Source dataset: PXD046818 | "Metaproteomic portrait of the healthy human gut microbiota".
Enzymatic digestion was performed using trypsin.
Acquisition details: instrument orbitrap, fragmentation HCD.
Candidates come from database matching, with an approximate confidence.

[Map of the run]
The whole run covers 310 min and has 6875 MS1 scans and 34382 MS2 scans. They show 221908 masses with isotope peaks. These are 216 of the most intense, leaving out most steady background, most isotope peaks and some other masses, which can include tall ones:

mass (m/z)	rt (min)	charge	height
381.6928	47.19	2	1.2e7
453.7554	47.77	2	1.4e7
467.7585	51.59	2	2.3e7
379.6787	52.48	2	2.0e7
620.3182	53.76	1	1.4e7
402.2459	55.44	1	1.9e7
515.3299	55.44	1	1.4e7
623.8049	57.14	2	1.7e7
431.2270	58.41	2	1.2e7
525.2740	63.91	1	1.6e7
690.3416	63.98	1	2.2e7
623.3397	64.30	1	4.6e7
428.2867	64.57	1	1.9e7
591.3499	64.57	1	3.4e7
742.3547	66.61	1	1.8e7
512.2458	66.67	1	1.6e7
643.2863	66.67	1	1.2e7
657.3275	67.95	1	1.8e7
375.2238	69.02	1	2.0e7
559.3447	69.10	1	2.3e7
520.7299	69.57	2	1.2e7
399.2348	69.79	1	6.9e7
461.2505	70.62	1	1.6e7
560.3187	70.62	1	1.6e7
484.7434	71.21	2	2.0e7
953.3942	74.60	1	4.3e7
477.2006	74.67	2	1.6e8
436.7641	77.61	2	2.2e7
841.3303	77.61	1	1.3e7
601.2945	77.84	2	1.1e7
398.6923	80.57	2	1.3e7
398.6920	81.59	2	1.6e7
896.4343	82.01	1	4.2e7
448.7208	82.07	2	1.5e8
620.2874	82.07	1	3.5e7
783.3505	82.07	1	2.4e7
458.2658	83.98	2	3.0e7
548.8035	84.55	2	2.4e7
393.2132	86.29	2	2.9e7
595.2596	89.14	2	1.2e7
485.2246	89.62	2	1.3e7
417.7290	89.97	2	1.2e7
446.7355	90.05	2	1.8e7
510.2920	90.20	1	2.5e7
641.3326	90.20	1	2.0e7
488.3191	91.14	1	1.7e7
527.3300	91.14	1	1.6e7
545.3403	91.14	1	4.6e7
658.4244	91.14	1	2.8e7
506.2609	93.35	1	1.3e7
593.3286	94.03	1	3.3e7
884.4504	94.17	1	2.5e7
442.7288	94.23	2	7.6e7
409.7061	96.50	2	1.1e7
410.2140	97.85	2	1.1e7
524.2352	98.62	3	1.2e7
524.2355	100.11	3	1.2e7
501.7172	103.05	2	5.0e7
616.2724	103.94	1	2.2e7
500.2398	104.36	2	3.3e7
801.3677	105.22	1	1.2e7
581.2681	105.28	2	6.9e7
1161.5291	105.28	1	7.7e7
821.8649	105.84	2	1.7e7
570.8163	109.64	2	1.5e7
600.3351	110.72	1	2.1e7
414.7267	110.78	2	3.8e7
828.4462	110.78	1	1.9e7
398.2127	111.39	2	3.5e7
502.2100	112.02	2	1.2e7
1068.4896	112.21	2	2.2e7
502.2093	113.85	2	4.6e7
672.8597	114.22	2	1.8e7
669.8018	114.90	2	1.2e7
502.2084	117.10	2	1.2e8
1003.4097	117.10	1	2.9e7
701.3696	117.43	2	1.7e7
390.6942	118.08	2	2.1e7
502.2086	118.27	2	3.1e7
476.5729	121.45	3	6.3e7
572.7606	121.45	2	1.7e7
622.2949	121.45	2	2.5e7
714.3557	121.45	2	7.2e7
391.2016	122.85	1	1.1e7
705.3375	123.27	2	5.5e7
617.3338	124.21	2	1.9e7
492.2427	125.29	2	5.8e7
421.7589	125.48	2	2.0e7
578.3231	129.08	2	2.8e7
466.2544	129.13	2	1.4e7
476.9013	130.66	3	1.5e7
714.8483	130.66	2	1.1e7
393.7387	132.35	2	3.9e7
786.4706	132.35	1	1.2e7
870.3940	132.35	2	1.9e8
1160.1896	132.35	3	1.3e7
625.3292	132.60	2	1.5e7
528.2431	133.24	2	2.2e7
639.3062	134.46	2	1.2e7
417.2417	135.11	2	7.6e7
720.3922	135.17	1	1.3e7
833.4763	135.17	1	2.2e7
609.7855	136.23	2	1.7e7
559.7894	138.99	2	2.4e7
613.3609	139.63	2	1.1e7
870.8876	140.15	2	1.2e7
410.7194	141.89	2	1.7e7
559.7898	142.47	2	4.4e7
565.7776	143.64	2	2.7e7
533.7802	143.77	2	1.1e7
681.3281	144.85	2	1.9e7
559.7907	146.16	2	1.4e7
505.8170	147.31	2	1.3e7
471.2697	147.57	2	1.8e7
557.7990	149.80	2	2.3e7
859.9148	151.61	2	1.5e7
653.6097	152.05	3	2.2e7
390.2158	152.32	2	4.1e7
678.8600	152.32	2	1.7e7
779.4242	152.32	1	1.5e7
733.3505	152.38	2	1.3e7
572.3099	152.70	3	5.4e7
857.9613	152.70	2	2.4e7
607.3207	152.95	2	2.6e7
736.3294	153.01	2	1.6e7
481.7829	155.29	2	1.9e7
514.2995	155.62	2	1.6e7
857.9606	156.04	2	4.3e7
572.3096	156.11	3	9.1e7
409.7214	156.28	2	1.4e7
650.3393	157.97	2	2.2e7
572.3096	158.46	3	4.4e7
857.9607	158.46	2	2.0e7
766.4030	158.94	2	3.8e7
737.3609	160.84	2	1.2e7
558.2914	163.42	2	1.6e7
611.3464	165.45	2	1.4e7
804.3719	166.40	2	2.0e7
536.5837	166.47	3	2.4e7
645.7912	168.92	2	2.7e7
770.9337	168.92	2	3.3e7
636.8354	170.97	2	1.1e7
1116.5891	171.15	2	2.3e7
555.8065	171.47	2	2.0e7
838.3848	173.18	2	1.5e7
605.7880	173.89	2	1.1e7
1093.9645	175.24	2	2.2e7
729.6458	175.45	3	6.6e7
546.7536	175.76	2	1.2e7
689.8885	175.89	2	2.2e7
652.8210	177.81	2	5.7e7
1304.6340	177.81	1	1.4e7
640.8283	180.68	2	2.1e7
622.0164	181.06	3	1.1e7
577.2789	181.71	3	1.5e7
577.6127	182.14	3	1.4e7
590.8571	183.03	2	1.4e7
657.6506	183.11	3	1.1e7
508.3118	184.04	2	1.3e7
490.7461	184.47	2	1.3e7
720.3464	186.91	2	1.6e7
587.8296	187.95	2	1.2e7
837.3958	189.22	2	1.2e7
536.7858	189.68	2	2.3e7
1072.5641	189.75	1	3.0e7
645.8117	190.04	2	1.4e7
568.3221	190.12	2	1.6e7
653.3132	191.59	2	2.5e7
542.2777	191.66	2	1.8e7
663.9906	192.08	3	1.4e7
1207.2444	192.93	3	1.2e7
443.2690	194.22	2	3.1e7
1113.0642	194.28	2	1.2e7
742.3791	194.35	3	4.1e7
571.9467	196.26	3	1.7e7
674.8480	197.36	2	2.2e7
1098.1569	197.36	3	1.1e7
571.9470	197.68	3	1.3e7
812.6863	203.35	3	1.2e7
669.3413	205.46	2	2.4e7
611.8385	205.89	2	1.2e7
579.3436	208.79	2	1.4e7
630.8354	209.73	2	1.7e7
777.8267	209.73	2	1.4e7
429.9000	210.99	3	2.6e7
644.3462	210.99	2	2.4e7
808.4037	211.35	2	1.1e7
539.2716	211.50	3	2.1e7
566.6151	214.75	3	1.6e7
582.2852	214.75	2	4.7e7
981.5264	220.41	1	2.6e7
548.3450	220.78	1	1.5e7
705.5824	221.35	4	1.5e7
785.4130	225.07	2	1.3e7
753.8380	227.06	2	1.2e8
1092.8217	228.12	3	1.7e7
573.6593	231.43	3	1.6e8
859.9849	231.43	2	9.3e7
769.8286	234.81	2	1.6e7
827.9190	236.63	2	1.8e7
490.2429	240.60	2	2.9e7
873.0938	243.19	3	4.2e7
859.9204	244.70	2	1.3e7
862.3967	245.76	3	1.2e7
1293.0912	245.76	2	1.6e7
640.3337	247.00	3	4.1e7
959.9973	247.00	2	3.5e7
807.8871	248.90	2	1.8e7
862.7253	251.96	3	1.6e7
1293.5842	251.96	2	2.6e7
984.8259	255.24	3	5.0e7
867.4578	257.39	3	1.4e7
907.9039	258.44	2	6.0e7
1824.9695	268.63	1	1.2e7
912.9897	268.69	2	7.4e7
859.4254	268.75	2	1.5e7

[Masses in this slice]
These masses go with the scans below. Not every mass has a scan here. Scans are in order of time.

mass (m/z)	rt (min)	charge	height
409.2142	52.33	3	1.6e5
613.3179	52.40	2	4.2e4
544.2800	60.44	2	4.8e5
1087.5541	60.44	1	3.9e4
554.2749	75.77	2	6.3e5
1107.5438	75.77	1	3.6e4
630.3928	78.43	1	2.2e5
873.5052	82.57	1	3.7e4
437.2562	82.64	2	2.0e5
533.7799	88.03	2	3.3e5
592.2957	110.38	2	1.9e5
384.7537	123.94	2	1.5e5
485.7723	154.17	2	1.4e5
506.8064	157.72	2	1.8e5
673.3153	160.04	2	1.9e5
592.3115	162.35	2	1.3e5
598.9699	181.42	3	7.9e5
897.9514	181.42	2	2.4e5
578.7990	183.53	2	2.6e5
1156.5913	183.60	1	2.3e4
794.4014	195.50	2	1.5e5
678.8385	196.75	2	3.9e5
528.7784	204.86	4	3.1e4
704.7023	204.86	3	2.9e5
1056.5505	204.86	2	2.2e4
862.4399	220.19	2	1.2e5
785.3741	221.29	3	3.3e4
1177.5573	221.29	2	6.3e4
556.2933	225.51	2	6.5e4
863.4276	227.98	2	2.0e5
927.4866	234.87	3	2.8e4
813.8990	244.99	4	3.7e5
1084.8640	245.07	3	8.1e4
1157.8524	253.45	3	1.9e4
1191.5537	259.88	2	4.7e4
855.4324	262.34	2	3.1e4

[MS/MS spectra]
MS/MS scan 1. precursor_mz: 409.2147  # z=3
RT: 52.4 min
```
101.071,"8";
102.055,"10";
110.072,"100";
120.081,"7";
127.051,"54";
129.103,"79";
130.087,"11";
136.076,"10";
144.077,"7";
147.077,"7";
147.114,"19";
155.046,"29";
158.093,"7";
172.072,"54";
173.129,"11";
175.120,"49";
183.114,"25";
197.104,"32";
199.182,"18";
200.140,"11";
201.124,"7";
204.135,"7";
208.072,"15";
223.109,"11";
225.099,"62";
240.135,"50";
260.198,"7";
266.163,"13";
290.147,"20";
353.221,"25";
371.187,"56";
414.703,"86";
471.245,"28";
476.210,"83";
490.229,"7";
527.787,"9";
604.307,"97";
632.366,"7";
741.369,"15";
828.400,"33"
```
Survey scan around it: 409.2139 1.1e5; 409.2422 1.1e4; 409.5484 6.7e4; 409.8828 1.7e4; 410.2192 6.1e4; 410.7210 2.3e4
Peptide: GNLISHKGEDR (firm)
Fragment annotation:
- H immonium, 110.072
- y(5), 604.307
- y(7)^2, 414.703
- y(4), 476.210
- SH internal, 225.099
- y(6)^2, 371.187
- b(2), 172.072
- y(1), 175.120
- y(7), 828.400
- SH-28 internal, 197.104
- b(2)-17, 155.046
- y(8)^2, 471.245
- IS-18 internal, 183.114
- y(2), 290.147
- y(6), 741.369
- HK internal, 266.163
- IS-28 internal, 173.129
- E immonium, 102.055
- y(9)^2, 527.787
- a(2), 144.077
- IS internal, 201.124
- y(1)-17, 158.093

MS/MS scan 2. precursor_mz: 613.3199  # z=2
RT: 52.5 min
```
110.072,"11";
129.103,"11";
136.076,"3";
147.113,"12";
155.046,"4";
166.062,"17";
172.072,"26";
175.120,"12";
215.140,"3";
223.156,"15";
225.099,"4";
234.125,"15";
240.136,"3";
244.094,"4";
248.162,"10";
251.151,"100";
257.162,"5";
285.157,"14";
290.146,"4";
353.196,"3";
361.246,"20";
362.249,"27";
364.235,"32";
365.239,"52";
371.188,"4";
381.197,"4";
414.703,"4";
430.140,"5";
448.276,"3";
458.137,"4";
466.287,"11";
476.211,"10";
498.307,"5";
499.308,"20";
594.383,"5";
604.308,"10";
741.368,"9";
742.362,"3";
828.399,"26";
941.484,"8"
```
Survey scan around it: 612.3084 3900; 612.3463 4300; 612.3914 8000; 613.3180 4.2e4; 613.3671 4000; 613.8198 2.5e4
The same neutral mass as scan 1, at another charge and at about the same time. Recurring here: that scan's y(1), y(2), y(4), y(5), y(6), y(6)^2, y(7) and y(7)^2.
Peptide: GNLISHKGEDR (firm)
Fragment annotation:
- y(7), 828.399
- b(2), 172.072
- b(3), 285.157
- y(1), 175.120
- H immonium, 110.072
- y(5), 604.308
- y(4), 476.211
- y(6), 741.368
- y(8), 941.484
- a(3), 257.162
- y(2), 290.146
- b(2)-17, 155.046
- y(7)^2, 414.703
- y(6)^2, 371.188
- SHK internal, 353.196

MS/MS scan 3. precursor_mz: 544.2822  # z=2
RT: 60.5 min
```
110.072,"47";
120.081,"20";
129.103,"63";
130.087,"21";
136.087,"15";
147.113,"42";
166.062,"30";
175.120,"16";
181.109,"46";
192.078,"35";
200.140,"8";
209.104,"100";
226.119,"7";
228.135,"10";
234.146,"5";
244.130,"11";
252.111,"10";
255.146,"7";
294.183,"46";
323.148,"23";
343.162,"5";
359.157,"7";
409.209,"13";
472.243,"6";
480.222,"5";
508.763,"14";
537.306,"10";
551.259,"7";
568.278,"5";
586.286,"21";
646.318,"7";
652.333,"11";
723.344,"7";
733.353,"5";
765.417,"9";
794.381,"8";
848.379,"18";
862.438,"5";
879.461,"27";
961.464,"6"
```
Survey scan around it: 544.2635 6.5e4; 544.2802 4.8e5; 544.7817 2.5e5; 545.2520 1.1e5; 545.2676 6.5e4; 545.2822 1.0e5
Peptide: AHNLDKDFK (firm)
Fragment annotation:
- b(2), 209.104
- y(1)-18, 129.103
- H immonium, 110.072
- a(2), 181.109
- y(2), 294.183
- y(1), 147.113
- y(7), 879.461
- b(3), 323.148
- y(1)-17, 130.087
- F immonium, 120.081
- y(8)^2, 508.763
- y(3), 409.209
- y(5), 652.333
- DK internal, 244.130
- HN internal, 252.111
- NL internal, 228.135
- y(4), 537.306
- y(6), 765.417
- b(7), 794.381
- NL-28 internal, 200.140
- b(5), 551.259
- DKD internal, 359.157
- LDKD internal, 472.243
- HNLD internal, 480.222
- NLD internal, 343.162
- y(7)-17, 862.438

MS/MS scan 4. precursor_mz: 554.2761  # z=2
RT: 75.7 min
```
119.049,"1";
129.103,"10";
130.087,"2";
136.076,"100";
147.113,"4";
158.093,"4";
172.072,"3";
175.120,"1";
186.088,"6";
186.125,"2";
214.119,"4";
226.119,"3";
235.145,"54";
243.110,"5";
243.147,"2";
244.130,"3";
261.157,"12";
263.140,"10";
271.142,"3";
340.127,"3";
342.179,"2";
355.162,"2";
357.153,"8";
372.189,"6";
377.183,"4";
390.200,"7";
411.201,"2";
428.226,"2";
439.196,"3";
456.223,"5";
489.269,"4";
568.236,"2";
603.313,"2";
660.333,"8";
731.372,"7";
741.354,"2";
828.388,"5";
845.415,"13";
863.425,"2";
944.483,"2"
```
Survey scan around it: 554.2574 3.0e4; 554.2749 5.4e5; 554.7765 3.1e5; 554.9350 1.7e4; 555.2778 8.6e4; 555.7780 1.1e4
Peptide: YVNAGNVENK (firm)
Fragment annotation:
- Y immonium, 136.076
- a(2), 235.145
- y(8), 845.415
- y(2), 261.157
- b(2), 263.140
- y(1)-18, 129.103
- NAGN internal, 357.153
- y(6), 660.333
- y(7), 731.372
- y(3), 390.200
- NA internal, 186.088
- y(3)-18, 372.189
- NAG internal, 243.110
- y(8)-17, 828.388
- y(4), 489.269
- NA-28 internal, 158.093
- b(3), 377.183
- y(1), 147.113
- VN internal, 214.119
- GNV internal, 271.142
- y(2)-17, 244.130
- GN internal, 172.072
- y(5), 603.313
- VNAG internal, 342.179
- VN-28 internal, 186.125
- y(9), 944.483
- y(1)-17, 130.087
- y(2)-18, 243.147

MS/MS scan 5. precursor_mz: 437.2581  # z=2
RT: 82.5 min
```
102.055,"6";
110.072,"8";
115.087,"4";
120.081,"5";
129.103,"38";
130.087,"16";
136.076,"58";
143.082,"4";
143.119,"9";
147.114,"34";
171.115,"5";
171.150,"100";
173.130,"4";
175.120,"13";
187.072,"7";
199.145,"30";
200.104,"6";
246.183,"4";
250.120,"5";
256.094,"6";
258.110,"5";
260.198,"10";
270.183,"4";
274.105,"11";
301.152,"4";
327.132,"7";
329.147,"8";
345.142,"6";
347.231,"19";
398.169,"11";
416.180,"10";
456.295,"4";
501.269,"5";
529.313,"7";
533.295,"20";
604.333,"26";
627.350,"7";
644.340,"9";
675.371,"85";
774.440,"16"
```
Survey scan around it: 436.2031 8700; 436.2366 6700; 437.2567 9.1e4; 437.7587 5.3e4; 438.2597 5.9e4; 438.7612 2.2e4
Peptide: VVAAGESIK (firm)
Fragment annotation:
- a(2), 171.150
- y(7), 675.371
- y(1)-18, 129.103
- y(1), 147.114
- b(2), 199.145
- y(6), 604.333
- y(5), 533.295
- y(3), 347.231
- y(8), 774.440
- y(1)-17, 130.087
- GES internal, 274.105
- y(2), 260.198
- VA-28 internal, 143.119
- AAGE internal, 329.147
- GE internal, 187.072
- AGES internal, 345.142
- AAG internal, 200.104
- E immonium, 102.055
- GES-18 internal, 256.094
- AGE internal, 258.110
- VA internal, 171.115
- b(3), 270.183
- AA-28 internal, 115.087
- AA internal, 143.082

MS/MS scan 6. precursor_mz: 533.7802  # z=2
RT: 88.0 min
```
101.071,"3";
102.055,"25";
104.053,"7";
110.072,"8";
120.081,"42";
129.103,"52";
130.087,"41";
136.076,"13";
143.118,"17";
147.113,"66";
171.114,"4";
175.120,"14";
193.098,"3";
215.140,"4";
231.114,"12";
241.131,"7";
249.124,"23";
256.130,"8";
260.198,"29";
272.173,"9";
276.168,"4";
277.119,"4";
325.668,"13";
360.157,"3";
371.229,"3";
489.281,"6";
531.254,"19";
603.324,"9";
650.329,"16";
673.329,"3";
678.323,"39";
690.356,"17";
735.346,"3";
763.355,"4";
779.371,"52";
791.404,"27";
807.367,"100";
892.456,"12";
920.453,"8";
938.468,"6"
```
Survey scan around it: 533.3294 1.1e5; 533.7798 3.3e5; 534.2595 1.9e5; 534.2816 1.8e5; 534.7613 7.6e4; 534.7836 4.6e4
Peptide: TRESGFEIK (firm)
Fragment annotation:
- b(7), 807.367
- y(1), 147.113
- a(7), 779.371
- y(1)-18, 129.103
- F immonium, 120.081
- y(1)-17, 130.087
- b(6), 678.323
- y(2), 260.198
- y(7)-18, 791.404
- E immonium, 102.055
- FE-28 internal, 249.124
- b(5), 531.254
- a(6), 650.329
- a(8), 892.456
- b(8), 920.453
- b(2)-17, 241.131
- FE internal, 277.119
- y(3)-18, 371.229

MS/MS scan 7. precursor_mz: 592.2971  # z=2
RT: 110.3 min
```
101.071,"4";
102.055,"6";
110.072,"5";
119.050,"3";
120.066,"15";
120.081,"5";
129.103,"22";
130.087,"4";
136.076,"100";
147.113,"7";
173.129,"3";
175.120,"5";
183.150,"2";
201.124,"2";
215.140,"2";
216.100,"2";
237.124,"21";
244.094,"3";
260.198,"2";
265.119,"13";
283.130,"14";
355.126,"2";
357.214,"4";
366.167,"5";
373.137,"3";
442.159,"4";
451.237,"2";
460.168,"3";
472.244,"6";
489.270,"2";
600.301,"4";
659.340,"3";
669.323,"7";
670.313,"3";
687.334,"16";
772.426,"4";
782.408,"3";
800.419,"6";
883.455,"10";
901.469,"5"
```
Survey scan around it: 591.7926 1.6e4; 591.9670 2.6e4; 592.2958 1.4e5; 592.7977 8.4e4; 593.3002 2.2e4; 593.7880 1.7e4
Peptide: KVEDQSITYT (firm)
Fragment annotation:
- Y immonium, 136.076
- b(6), 687.334
- y(1), 120.066
- y(2), 283.130
- y(2)-18, 265.119
- b(8)-18, 883.455
- b(6)-18, 669.323
- b(4), 472.244
- y(1)-18, 102.055
- b(7), 800.419
- y(3)-18, 366.167
- b(8), 901.469
- b(5), 600.301
- a(7), 772.426
- Q immonium, 101.071
- b(3), 357.214
- b(6)-17, 670.313
- EDQS internal, 460.168
- DQ internal, 244.094
- a(6), 659.340
- SI-28 internal, 173.129
- b(7)-18, 782.408
- EDQ internal, 373.137
- QS internal, 216.100
- b(8)^2, 451.237
- IT internal, 215.140
- SI internal, 201.124
- EDQ-18 internal, 355.126

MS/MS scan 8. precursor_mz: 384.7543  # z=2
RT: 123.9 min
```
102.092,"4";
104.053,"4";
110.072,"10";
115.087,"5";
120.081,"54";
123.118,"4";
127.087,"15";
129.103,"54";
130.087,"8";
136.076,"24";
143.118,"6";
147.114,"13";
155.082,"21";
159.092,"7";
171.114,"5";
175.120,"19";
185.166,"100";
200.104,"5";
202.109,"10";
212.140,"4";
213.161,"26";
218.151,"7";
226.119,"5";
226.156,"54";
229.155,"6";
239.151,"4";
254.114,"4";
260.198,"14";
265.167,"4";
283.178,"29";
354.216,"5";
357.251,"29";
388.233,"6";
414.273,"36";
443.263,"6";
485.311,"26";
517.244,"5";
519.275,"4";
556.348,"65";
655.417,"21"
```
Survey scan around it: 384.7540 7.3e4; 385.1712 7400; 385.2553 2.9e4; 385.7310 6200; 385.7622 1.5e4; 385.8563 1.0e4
Peptide: LVAAGPKL (firm)
Fragment annotation:
- a(2), 185.166
- y(6), 556.348
- PK internal, 226.156
- y(4), 414.273
- y(3), 357.251
- GPK internal, 283.178
- b(2), 213.161
- y(5), 485.311
- GP internal, 155.082
- y(7), 655.417
- GP-28 internal, 127.087
- y(2), 260.198
- VA-28 internal, 143.118
- AGP internal, 226.119
- VA internal, 171.114
- AAG internal, 200.104
- AGPK internal, 354.216

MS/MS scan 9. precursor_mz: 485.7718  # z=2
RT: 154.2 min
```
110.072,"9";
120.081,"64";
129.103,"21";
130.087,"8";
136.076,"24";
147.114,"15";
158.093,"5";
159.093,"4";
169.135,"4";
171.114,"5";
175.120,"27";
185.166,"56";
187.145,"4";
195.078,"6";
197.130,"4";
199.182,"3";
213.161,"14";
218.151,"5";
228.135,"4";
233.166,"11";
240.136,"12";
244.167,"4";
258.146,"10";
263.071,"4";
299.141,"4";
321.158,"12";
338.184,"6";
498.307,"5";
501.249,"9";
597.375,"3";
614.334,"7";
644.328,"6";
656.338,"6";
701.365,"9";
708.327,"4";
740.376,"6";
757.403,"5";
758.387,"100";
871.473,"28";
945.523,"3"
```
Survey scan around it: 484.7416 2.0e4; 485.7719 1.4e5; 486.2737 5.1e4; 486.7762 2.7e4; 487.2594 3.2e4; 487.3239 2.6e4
Peptide: VLGSLYYR (firm)
Fragment annotation:
- y(6), 758.387
- a(2), 185.166
- y(7), 871.473
- y(1), 175.120
- Y immonium, 136.076
- b(2), 213.161
- y(2)-17, 321.158
- LGS-18 internal, 240.136
- LGS internal, 258.146
- y(5), 701.365
- y(3), 501.249
- y(4), 614.334
- y(6)-18, 740.376
- y(2), 338.184
- y(1)-17, 158.093
- LG internal, 171.114

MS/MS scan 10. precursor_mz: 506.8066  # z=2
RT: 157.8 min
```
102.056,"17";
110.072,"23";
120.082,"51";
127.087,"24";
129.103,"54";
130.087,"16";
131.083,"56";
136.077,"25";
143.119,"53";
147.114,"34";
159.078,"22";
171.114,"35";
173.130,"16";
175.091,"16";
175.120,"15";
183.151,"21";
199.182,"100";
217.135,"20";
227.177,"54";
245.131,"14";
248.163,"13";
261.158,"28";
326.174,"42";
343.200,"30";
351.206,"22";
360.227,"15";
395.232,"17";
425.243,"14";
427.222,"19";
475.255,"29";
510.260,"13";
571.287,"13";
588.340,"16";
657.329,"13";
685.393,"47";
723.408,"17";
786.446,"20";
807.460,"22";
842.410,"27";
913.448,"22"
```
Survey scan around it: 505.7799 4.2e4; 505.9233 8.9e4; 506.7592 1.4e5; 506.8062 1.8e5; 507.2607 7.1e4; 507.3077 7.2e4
Peptide: LLTPIDVNK (firm)
Fragment annotation:
- a(2), 199.182
- y(1)-18, 129.103
- b(2), 227.177
- y(6), 685.393
- PID internal, 326.174
- y(1), 147.114
- y(6)^2, 343.200
- y(4), 475.255
- y(2), 261.158
- y(7), 786.446
- TPID internal, 427.222
- y(5), 588.340
- y(1)-17, 130.087
- y(3), 360.227
- PIDV internal, 425.243

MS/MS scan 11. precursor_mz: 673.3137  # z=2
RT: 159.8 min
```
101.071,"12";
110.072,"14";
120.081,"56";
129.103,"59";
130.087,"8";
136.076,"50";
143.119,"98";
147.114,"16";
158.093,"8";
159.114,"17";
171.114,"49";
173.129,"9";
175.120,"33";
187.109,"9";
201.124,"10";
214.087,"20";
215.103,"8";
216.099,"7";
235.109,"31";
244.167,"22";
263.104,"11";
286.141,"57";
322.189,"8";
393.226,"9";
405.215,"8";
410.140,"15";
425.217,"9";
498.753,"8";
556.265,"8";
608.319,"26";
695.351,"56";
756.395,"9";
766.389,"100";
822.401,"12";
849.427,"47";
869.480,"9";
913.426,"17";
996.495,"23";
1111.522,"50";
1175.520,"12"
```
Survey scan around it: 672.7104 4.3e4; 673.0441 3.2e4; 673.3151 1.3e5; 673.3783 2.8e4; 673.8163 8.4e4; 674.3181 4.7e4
Peptide: AVDFM(ox)ASSQAFR (firm)
Fragment annotation:
- y(7), 766.389
- a(2), 143.119
- b(3), 286.141
- F immonium, 120.081
- y(6), 695.351
- y(10)-64, 1111.522
- b(2), 171.114
- y(8)-64, 849.427
- y(1), 175.120
- DF-28 internal, 235.109
- y(5), 608.319
- y(9)-64, 996.495
- y(8), 913.426
- DFM(ox) internal, 410.140
- y(10), 1175.520
- Q immonium, 101.071
- DF internal, 263.104
- y(3), 393.226
- VD-28 internal, 187.109
- y(2), 322.189
- y(1)-17, 158.093
- VD internal, 215.103
- SQ internal, 216.099

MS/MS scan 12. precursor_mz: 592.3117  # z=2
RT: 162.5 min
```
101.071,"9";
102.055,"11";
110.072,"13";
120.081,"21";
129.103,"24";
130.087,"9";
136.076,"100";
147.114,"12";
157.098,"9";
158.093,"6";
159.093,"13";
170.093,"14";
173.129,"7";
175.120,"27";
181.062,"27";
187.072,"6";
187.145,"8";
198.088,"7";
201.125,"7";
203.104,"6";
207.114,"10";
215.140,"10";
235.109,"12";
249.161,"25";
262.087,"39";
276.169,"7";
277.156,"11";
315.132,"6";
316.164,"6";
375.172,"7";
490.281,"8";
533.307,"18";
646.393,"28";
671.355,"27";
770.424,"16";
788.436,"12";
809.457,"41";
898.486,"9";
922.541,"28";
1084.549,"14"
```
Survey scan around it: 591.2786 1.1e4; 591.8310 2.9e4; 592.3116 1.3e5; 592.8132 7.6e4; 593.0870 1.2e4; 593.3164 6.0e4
Peptide: NM(ox)LYLTVTGR (firm)
Fragment annotation:
- Y immonium, 136.076
- y(7), 809.457
- b(2), 262.087
- y(8), 922.541
- y(6), 646.393
- y(1), 175.120
- LY-28 internal, 249.161
- y(5), 533.307
- LY internal, 277.156
- LT internal, 215.140
- LT-28 internal, 187.145
- TV internal, 201.125
- b(3), 375.172
- b(2)-64, 198.088
- TV-28 internal, 173.129
- y(3)-17, 316.164
- y(1)-17, 158.093

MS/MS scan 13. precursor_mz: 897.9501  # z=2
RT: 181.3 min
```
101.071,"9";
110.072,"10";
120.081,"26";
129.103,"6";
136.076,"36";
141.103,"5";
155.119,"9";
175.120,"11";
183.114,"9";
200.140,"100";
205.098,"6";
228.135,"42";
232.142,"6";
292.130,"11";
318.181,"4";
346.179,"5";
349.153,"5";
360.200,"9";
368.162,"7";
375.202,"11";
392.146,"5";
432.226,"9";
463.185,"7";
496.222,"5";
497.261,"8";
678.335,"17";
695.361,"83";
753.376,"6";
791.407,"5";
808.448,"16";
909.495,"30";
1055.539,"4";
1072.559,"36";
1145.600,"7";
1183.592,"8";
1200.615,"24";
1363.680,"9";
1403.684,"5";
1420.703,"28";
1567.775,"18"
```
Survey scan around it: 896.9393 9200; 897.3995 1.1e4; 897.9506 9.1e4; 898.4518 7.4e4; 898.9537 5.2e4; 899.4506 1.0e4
Peptide: NIFGYQYTIPTHQGR (firm)
Fragment annotation:
- a(2), 200.140
- y(6), 695.361
- b(2), 228.135
- y(9), 1072.559
- Y immonium, 136.076
- y(8), 909.495
- y(12), 1420.703
- F immonium, 120.081
- y(10), 1200.615
- y(13), 1567.775
- y(6)-17, 678.335
- y(7), 808.448
- y(1), 175.120
- b(3), 375.202
- YQ internal, 292.130
- H immonium, 110.072
- y(11), 1363.680
- Q immonium, 101.071
- b(4), 432.226
- y(3), 360.200
- y(10)-17, 1183.592
- y(4), 497.261
- FGY internal, 368.162
- y(2), 232.142
- FG internal, 205.098
- FGYQ internal, 496.222
- GYQ internal, 349.153
- y(12)-17, 1403.684
- y(9)-17, 1055.539
- IFG internal, 318.181

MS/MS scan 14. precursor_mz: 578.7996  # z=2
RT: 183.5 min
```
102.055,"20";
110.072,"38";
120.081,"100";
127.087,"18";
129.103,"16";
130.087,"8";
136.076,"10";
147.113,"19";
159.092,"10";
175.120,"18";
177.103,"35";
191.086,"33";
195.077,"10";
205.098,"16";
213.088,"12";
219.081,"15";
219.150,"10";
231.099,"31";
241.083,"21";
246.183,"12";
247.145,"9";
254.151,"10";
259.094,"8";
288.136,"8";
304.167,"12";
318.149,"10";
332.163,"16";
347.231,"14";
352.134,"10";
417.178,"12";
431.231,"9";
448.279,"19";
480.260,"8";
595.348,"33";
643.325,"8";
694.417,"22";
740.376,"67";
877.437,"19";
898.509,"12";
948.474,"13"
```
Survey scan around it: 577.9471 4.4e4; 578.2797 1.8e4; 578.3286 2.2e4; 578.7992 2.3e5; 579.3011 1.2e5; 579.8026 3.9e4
Peptide: EEGFVFTTVK (firm)
Fragment annotation:
- F immonium, 120.081
- GF-28 internal, 177.103
- y(5), 595.348
- a(2), 231.099
- y(6), 694.417
- b(2)-18, 241.083
- a(1), 102.055
- y(1), 147.113
- y(4), 448.279
- GF internal, 205.098
- y(1)-18, 129.103
- y(3), 347.231
- y(2), 246.183
- GFV internal, 304.167
- y(8), 898.509
- FV-28 internal, 219.150
- FV internal, 247.145
- y(1)-17, 130.087
- b(2), 259.094

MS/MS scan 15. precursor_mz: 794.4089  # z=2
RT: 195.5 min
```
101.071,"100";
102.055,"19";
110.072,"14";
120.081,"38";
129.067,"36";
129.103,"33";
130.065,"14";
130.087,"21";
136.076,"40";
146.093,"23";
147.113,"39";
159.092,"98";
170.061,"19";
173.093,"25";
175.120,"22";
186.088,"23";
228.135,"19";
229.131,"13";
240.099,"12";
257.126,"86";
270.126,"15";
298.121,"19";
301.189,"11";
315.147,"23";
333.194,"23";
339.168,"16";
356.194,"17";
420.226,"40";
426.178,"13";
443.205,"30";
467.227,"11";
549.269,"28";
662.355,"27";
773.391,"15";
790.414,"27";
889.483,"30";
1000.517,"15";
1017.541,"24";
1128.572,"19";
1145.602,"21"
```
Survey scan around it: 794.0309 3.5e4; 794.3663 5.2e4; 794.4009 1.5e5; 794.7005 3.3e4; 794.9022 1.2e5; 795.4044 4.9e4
Peptide: AGQWQQVQLESWK (good)
Fragment annotation:
- a(2), 101.071
- W immonium, 159.092
- b(3), 257.126
- y(3), 420.226
- y(1), 147.113
- b(2), 129.067
- y(1)-18, 129.103
- y(7), 889.483
- b(4), 443.205
- y(4), 549.269
- y(6), 790.414
- y(5), 662.355
- y(8), 1017.541
- QW internal, 315.147
- y(2), 333.194
- GQ internal, 186.088
- y(1)-17, 130.087
- y(9), 1145.602
- y(9)-17, 1128.572
- E immonium, 102.055
- QV internal, 228.135
- QQV internal, 356.194
- y(8)-17, 1000.517
- y(6)-17, 773.391
- a(3), 229.131
- b(4)-17, 426.178
- b(3)-17, 240.099

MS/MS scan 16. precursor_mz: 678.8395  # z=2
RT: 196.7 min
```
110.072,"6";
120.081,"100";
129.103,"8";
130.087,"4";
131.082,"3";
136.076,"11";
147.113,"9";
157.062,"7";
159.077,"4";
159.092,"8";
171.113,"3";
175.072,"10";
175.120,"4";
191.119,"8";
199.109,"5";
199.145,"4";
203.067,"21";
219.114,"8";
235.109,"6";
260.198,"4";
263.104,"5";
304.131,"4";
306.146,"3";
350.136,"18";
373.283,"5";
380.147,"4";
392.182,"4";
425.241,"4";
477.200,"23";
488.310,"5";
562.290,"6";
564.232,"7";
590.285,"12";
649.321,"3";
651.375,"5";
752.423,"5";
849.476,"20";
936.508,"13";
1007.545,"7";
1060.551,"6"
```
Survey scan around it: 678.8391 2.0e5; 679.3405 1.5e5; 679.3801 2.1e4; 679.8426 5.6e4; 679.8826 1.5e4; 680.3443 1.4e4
Peptide: SDFASPTYDLIK (firm)
Fragment annotation:
- F immonium, 120.081
- PTYD internal, 477.200
- b(2), 203.067
- y(7), 849.476
- b(3), 350.136
- y(8), 936.508
- PTYDL internal, 590.285
- Y immonium, 136.076
- a(2), 175.072
- y(1), 147.113
- FA internal, 219.114
- FA-28 internal, 191.119
- y(1)-18, 129.103
- y(9), 1007.545
- DF-28 internal, 235.109
- y(4), 488.310
- PT internal, 199.109
- DF internal, 263.104
- y(5), 651.375
- y(3), 373.283
- y(6), 752.423
- AS internal, 159.077
- TYD internal, 380.147
- y(2), 260.198
- y(7)^2, 425.241
- y(1)-17, 130.087
- YDL internal, 392.182
- PT-28 internal, 171.113
- FAS internal, 306.146
- AS-28 internal, 131.082

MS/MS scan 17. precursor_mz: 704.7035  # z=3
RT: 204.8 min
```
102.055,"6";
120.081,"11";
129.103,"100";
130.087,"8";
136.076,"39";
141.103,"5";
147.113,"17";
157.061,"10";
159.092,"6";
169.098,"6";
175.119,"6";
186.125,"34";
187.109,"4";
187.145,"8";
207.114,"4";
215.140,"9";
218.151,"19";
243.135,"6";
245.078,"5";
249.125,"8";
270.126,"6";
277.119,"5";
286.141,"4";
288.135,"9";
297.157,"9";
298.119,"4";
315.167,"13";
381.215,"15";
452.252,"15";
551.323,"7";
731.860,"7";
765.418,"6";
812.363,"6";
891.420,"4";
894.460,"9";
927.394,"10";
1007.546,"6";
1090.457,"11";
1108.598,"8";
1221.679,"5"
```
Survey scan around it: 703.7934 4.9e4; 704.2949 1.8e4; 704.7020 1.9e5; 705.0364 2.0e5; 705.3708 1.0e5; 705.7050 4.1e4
Peptide: GKEFEDGKLTLEDVVAYAK (firm)
Fragment annotation:
- y(1)-18, 129.103
- Y immonium, 136.076
- b(2), 186.125
- y(2), 218.151
- y(1), 147.113
- y(4), 452.252
- y(3), 381.215
- b(3), 315.167
- F immonium, 120.081
- LT internal, 215.140
- b(3)-18, 297.157
- y(8), 894.460
- y(1)-17, 130.087
- y(10), 1108.598
- LT-28 internal, 187.145
- EF-28 internal, 249.125
- b(13)^2, 731.860
- y(5), 551.323
- y(7), 765.418
- b(2)-17, 169.098
- E immonium, 102.055
- LE internal, 243.135
- y(9), 1007.546
- y(11), 1221.679
- ED internal, 245.078
- EF internal, 277.119
- b(8), 891.420

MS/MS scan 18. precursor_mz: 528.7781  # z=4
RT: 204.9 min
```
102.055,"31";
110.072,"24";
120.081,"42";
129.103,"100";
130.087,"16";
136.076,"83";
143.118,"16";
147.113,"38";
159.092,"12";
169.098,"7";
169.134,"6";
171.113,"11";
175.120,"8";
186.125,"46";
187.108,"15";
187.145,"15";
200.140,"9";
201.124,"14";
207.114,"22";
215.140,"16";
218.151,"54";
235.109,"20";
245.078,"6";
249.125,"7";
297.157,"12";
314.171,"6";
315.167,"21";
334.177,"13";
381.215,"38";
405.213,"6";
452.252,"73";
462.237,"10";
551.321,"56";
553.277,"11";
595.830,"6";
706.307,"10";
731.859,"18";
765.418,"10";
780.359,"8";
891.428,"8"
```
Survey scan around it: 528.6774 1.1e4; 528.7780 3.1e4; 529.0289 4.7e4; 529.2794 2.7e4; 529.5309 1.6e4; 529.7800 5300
The same neutral mass as scan 17, in a different charge state and at about the same time. Shared peaks include that scan's b(8), b(13)^2, y(1), y(2), y(3), y(4), y(5) and y(7).
Peptide: GKEFEDGKLTLEDVVAYAK (firm)
Fragment annotation:
- y(1)-18, 129.103
- Y immonium, 136.076
- y(4), 452.252
- y(5), 551.321
- y(2), 218.151
- b(2), 186.125
- F immonium, 120.081
- y(3), 381.215
- y(1), 147.113
- E immonium, 102.055
- AY-28 internal, 207.114
- b(3), 315.167
- AY internal, 235.109
- b(13)^2, 731.859
- y(1)-17, 130.087
- LT internal, 215.140
- VA-28 internal, 143.118
- LT-28 internal, 187.145
- y(2)-17, 201.124
- VAY internal, 334.177
- b(3)-18, 297.157
- VA internal, 171.113
- b(10)^2, 553.277
- b(6), 706.307
- b(4), 462.237
- y(7), 765.418
- y(2)-18, 200.140
- b(8), 891.428
- b(2)-17, 169.098
- DVV internal, 314.171
- KEF internal, 405.213
- ED internal, 245.078

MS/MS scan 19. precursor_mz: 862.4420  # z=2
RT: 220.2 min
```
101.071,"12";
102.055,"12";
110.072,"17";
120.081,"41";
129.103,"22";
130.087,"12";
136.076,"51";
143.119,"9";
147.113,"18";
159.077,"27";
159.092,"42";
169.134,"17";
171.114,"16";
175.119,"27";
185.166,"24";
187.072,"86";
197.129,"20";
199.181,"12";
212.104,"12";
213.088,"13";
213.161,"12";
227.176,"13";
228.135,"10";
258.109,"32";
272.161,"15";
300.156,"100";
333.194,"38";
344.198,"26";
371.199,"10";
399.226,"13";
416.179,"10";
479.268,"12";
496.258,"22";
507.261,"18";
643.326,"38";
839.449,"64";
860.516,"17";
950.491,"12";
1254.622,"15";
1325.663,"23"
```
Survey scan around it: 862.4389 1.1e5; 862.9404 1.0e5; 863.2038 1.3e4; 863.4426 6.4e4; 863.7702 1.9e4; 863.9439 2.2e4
Peptide: GEIVAGTEQPVFYWK (firm)
Fragment annotation:
- b(3), 300.156
- b(2), 187.072
- y(6), 839.449
- Y immonium, 136.076
- W immonium, 159.092
- F immonium, 120.081
- y(4), 643.326
- y(2), 333.194
- EQ internal, 258.109
- a(2), 159.077
- PVF internal, 344.198
- IV-28 internal, 185.166
- y(11), 1325.663
- y(3), 496.258
- y(1)-18, 129.103
- PV internal, 197.129
- PVFY internal, 507.261
- y(1), 147.113
- PV-28 internal, 169.134
- VA internal, 171.114
- a(3), 272.161
- y(10), 1254.622
- b(4), 399.226
- IV internal, 213.161
- E immonium, 102.055
- Q immonium, 101.071
- y(1)-17, 130.087
- GTEQ internal, 416.179
- VAG internal, 228.135
- VA-28 internal, 143.119

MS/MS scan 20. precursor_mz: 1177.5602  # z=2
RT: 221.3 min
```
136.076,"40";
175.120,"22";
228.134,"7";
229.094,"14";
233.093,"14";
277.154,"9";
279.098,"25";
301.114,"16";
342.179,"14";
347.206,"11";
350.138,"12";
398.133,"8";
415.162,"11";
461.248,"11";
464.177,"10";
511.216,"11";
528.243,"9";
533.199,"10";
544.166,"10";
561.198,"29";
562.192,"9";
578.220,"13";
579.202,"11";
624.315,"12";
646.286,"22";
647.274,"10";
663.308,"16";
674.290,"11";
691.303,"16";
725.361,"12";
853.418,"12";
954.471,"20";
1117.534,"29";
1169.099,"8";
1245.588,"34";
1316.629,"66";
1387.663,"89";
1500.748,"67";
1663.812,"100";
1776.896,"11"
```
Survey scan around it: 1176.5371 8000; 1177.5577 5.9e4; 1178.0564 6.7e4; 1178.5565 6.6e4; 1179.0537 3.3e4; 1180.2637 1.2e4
Peptide: YDANNIYLAAQYTQTYNATR (firm)
Fragment annotation:
- y(14), 1663.812
- y(12), 1387.663
- y(13), 1500.748
- y(11), 1316.629
- Y immonium, 136.076
- y(10), 1245.588
- b(5)-17, 561.198
- y(9), 1117.534
- b(2), 279.098
- y(1), 175.120
- y(8), 954.471
- b(6), 691.303
- DAN internal, 301.114
- a(6), 663.308
- NN internal, 229.094
- NNI internal, 342.179
- b(5), 578.220
- b(3), 350.138
- y(5), 624.315
- y(6), 725.361
- y(7), 853.418
- y(3), 347.206
- y(15), 1776.896
- y(4), 461.248
- b(4), 464.177
- IY internal, 277.154
- NI internal, 228.134

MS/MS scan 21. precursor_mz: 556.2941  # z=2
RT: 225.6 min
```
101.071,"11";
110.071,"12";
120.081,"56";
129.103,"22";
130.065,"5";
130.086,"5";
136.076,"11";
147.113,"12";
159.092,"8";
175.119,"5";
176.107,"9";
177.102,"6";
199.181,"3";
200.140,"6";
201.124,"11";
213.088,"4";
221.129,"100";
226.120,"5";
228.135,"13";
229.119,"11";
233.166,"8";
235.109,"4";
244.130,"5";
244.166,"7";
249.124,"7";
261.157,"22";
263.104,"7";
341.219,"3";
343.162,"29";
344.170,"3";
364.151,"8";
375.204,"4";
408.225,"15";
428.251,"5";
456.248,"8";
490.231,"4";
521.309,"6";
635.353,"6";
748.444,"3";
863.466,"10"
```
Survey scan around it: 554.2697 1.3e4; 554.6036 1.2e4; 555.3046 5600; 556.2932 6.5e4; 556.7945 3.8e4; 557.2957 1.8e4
Peptide: TFDLNLFNK (firm)
Fragment annotation:
- a(2), 221.129
- F immonium, 120.081
- DLN internal, 343.162
- y(1)-18, 129.103
- y(2), 261.157
- y(3), 408.225
- LN internal, 228.135
- y(1), 147.113
- DL-28 internal, 201.124
- DL internal, 229.119
- y(7), 863.466
- b(3), 364.151
- DLNL internal, 456.248
- b(2), 249.124
- FD internal, 263.104
- LN-28 internal, 200.140
- y(5), 635.353
- y(4), 521.309
- y(2)-17, 244.130
- y(1)-17, 130.086
- FD-28 internal, 235.109
- NLF internal, 375.204
- FDLN internal, 490.231
- y(6), 748.444
- LNL internal, 341.219

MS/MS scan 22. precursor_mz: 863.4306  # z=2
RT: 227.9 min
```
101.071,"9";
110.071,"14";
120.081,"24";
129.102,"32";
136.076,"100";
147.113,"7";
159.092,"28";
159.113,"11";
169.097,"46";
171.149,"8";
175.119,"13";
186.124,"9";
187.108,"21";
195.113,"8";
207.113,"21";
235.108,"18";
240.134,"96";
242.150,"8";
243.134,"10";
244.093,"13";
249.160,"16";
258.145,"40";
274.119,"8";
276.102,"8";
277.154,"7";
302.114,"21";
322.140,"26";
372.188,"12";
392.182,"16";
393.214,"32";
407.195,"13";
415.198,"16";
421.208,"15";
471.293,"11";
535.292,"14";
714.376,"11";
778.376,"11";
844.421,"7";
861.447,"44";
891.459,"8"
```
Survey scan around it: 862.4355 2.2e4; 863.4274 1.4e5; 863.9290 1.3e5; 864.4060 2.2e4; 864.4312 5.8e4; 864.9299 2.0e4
Peptide: VSAYIDWINEKM(ox)QL (firm)
Fragment annotation:
- Y immonium, 136.076
- b(3)-18, 240.134
- b(2)-18, 169.097
- b(3), 258.145
- a(4), 393.214
- W immonium, 159.092
- SAY internal, 322.140
- AY-28 internal, 207.113
- DW internal, 302.114
- b(2), 187.108
- AY internal, 235.108
- YI-28 internal, 249.160
- YID internal, 392.182
- IDW internal, 415.198
- b(4), 421.208
- y(4), 535.292
- y(3), 407.195
- NE internal, 244.093
- NEK internal, 372.188
- y(6)-64, 714.376
- y(6), 778.376
- a(2), 159.113
- y(4)-64, 471.293
- y(2)-17, 243.134
- Q immonium, 101.071
- DW-28 internal, 274.119
- y(2)-18, 242.150
- y(7), 891.459
- M(ox)Q internal, 276.102
- YI internal, 277.154

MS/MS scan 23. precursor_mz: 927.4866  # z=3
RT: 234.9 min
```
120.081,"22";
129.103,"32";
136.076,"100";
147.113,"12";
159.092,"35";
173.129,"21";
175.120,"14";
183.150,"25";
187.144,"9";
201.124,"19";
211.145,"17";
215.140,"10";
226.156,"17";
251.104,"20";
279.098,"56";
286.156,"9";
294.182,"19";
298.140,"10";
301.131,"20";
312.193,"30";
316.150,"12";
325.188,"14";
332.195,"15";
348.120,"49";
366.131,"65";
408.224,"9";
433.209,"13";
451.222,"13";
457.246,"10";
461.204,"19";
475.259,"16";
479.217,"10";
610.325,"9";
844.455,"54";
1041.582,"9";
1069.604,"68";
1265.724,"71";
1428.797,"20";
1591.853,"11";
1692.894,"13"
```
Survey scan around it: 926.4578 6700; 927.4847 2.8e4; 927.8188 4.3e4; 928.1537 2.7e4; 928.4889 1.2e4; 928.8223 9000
Peptide: YDSIVWNPITYYPVPKPSTQVGQK (good)
Fragment annotation:
- Y immonium, 136.076
- y(12), 1265.724
- y(10), 1069.604
- b(3), 366.131
- b(2), 279.098
- y(8), 844.455
- b(3)-18, 348.120
- W immonium, 159.092
- y(1)-18, 129.103
- PIT internal, 312.193
- PI-28 internal, 183.150
- SI-28 internal, 173.129
- WN internal, 301.131
- y(13), 1428.797
- a(2), 251.104
- SI internal, 201.124
- PVP internal, 294.182
- b(4)-18, 461.204
- PK internal, 226.156
- PI internal, 211.145
- PITY internal, 475.259
- y(3), 332.195
- NPI internal, 325.188
- a(4), 451.222
- y(15), 1692.894
- DSI internal, 316.150
- y(1), 147.113
- y(14), 1591.853
- b(4), 479.217
- YPVP internal, 457.246
- IT internal, 215.140
- DSI-18 internal, 298.140
- VW internal, 286.156
- IT-28 internal, 187.144

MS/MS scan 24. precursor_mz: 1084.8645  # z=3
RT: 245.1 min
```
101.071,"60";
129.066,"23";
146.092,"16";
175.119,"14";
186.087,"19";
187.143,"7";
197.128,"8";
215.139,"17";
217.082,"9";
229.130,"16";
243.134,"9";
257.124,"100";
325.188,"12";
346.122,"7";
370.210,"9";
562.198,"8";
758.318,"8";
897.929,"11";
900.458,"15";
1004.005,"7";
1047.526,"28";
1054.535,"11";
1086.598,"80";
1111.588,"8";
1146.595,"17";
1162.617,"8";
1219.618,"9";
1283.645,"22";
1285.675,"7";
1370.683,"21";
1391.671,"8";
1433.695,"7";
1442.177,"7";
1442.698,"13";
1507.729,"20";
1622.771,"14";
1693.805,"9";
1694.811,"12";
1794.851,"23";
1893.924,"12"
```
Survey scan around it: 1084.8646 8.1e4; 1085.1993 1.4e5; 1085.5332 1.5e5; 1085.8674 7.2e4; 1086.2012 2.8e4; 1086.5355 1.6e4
Peptide: AGQLTSEEDTLTLVTADHSHVFSFGGYTLR (firm)
Fragment annotation:
- b(3), 257.124
- a(2), 101.071
- y(9), 1047.526
- b(2), 129.066
- y(16), 1794.851
- y(11), 1283.645
- y(12), 1370.683
- y(13), 1507.729
- GQ internal, 186.087
- LT internal, 215.139
- y(10), 1146.595
- a(3), 229.130
- y(8), 900.458
- y(1), 175.119
- y(14), 1622.771
- y(15) iso1, 1694.811
- y(17), 1893.924
- y(19)^2, 1054.535
- y(16)^2, 897.929
- y(15), 1693.805
- b(4), 370.210
- SE internal, 217.082
- LT-18 internal, 197.128
- y(25)^2, 1391.671
- y(18)^2, 1004.005
- LT-28 internal, 187.143
- y(26)-17^2, 1433.695
- SEE internal, 346.122

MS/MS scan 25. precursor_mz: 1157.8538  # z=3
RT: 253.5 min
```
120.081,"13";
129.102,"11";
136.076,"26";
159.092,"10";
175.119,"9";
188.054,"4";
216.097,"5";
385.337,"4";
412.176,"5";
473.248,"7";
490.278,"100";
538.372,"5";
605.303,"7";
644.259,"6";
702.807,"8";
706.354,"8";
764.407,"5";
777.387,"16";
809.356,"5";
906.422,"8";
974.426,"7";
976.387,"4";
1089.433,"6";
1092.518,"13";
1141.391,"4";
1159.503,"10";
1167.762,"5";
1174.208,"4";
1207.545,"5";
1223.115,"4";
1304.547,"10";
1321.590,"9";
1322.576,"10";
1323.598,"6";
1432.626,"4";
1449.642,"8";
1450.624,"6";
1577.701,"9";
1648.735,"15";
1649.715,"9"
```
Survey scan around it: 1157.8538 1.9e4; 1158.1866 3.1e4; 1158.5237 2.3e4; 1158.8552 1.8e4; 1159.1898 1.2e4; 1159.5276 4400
Peptide: EGDKSFYFDTNVAYSVAQQNDWEATDPAFR (firm)
Fragment annotation:
- y(4), 490.278
- Y immonium, 136.076
- y(7), 777.387
- y(14), 1648.735
- F immonium, 120.081
- y(9), 1092.518
- b(11), 1304.547
- W immonium, 159.092
- y(1), 175.119
- y(11), 1321.590
- y(13), 1577.701
- y(12), 1449.642
- y(6), 706.354
- y(8), 906.422
- b(8), 974.426
- y(4)-17, 473.248
- y(5), 605.303
- b(11)-17^2, 644.259
- TN internal, 216.097
- y(10), 1207.545
- b(7)-18, 809.356
- y(12)-17, 1432.626

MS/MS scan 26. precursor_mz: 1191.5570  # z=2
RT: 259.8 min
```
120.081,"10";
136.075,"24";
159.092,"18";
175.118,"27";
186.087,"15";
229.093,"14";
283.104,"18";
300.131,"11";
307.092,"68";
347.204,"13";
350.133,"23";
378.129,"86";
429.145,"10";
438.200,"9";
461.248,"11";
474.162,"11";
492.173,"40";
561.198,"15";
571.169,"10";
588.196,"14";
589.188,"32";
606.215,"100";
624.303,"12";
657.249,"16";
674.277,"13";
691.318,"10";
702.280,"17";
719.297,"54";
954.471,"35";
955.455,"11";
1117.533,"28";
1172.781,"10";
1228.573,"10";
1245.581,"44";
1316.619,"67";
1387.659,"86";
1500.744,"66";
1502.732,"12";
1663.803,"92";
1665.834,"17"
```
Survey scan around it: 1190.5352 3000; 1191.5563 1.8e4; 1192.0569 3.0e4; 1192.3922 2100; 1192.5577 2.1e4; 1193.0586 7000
Against scan 20, the neutral mass is about 27.99 Da heavier. Recurring here: that scan's y(5), y(8), y(9), y(10), y(11), y(12), y(13) and y(14). Moved by the same mass: scan 20's b(2) to 307.092, b(3) to 378.129, b(4) to 492.173, b(5) to 606.215, b(6) to 719.297.
Peptide: (fo)-YDANNIYLAAQYTQTYNATR (good)
Fragment annotation:
- b(5), 606.215
- y(14), 1663.803
- b(3), 378.129
- y(12), 1387.659
- b(2), 307.092
- y(11), 1316.619
- y(13), 1500.744
- b(6), 719.297
- y(10), 1245.581
- b(4), 492.173
- y(8), 954.471
- b(5)-17, 589.188
- y(9), 1117.533
- y(1), 175.118
- Y immonium, 136.075
- a(3), 350.133
- b(6)-17, 702.280
- AN internal, 186.087
- NN internal, 229.093
- y(3), 347.204
- y(5), 624.303
- ANN internal, 300.131
- y(4), 461.248
- b(4)-18, 474.162
- y(10)-17, 1228.573

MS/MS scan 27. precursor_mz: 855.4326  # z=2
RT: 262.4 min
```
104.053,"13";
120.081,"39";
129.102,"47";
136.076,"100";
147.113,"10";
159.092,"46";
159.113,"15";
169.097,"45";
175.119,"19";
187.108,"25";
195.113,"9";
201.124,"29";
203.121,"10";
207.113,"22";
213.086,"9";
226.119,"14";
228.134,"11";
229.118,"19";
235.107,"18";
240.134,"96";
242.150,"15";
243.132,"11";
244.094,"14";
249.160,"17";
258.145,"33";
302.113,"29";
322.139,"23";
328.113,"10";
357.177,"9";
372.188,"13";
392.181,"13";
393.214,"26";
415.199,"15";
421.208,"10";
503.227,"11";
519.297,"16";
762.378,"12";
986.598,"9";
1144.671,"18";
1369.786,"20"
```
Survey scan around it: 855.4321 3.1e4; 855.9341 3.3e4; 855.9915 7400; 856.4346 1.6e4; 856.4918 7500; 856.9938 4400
Relative to scan 22, this peptide measures about 16.00 Da lighter. Recurring here: scan 22's b(2), b(3) and b(4). Moved by the same mass: that scan's y(4) to 519.297, y(6) to 762.378.
Peptide: VSAYIDWINEKMQL (good)
Fragment annotation:
- Y immonium, 136.076
- b(3)-18, 240.134
- W immonium, 159.092
- b(2)-18, 169.097
- b(3), 258.145
- DW internal, 302.113
- ID-28 internal, 201.124
- a(4), 393.214
- b(2), 187.108
- SAY internal, 322.139
- AY-28 internal, 207.113
- ID internal, 229.118
- AY internal, 235.107
- y(4), 519.297
- y(2)-18, 242.150
- a(2), 159.113
- IDW internal, 415.199
- NE internal, 244.094
- M immonium, 104.053
- NEK internal, 372.188
- YID internal, 392.181
- y(6), 762.378
- y(2)-17, 243.132
- IN internal, 228.134
- NEKM internal, 503.227
- b(4), 421.208
- INE internal, 357.177

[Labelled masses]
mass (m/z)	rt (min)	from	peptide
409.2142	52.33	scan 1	GNLISHKGEDR
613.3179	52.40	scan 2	GNLISHKGEDR
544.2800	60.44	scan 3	AHNLDKDFK
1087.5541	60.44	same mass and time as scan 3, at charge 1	AHNLDKDFK
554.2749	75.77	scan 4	YVNAGNVENK
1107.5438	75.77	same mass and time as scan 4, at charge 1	YVNAGNVENK
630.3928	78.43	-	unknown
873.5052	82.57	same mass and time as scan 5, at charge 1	VVAAGESIK
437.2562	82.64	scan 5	VVAAGESIK
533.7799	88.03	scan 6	TRESGFEIK
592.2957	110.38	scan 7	KVEDQSITYT
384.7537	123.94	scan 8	LVAAGPKL
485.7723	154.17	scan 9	VLGSLYYR
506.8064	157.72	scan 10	LLTPIDVNK
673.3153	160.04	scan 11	AVDFM(ox)ASSQAFR
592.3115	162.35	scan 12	NM(ox)LYLTVTGR
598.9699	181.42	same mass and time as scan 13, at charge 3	NIFGYQYTIPTHQGR
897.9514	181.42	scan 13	NIFGYQYTIPTHQGR
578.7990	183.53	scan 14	EEGFVFTTVK
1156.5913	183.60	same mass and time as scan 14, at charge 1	EEGFVFTTVK
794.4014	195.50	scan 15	AGQWQQVQLESWK
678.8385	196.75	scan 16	SDFASPTYDLIK
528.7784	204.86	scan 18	GKEFEDGKLTLEDVVAYAK
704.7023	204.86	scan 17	GKEFEDGKLTLEDVVAYAK
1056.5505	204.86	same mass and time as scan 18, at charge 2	GKEFEDGKLTLEDVVAYAK
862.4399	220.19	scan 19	GEIVAGTEQPVFYWK
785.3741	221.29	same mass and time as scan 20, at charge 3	YDANNIYLAAQYTQTYNATR
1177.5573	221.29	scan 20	YDANNIYLAAQYTQTYNATR
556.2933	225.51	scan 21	TFDLNLFNK
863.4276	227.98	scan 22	VSAYIDWINEKM(ox)QL
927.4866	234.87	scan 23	YDSIVWNPITYYPVPKPSTQVGQK
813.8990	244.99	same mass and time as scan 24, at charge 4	AGQLTSEEDTLTLVTADHSHVFSFGGYTLR
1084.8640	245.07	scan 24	AGQLTSEEDTLTLVTADHSHVFSFGGYTLR
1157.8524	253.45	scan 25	EGDKSFYFDTNVAYSVAQQNDWEATDPAFR
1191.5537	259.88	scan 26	(fo)-YDANNIYLAAQYTQTYNATR
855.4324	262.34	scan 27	VSAYIDWINEKMQL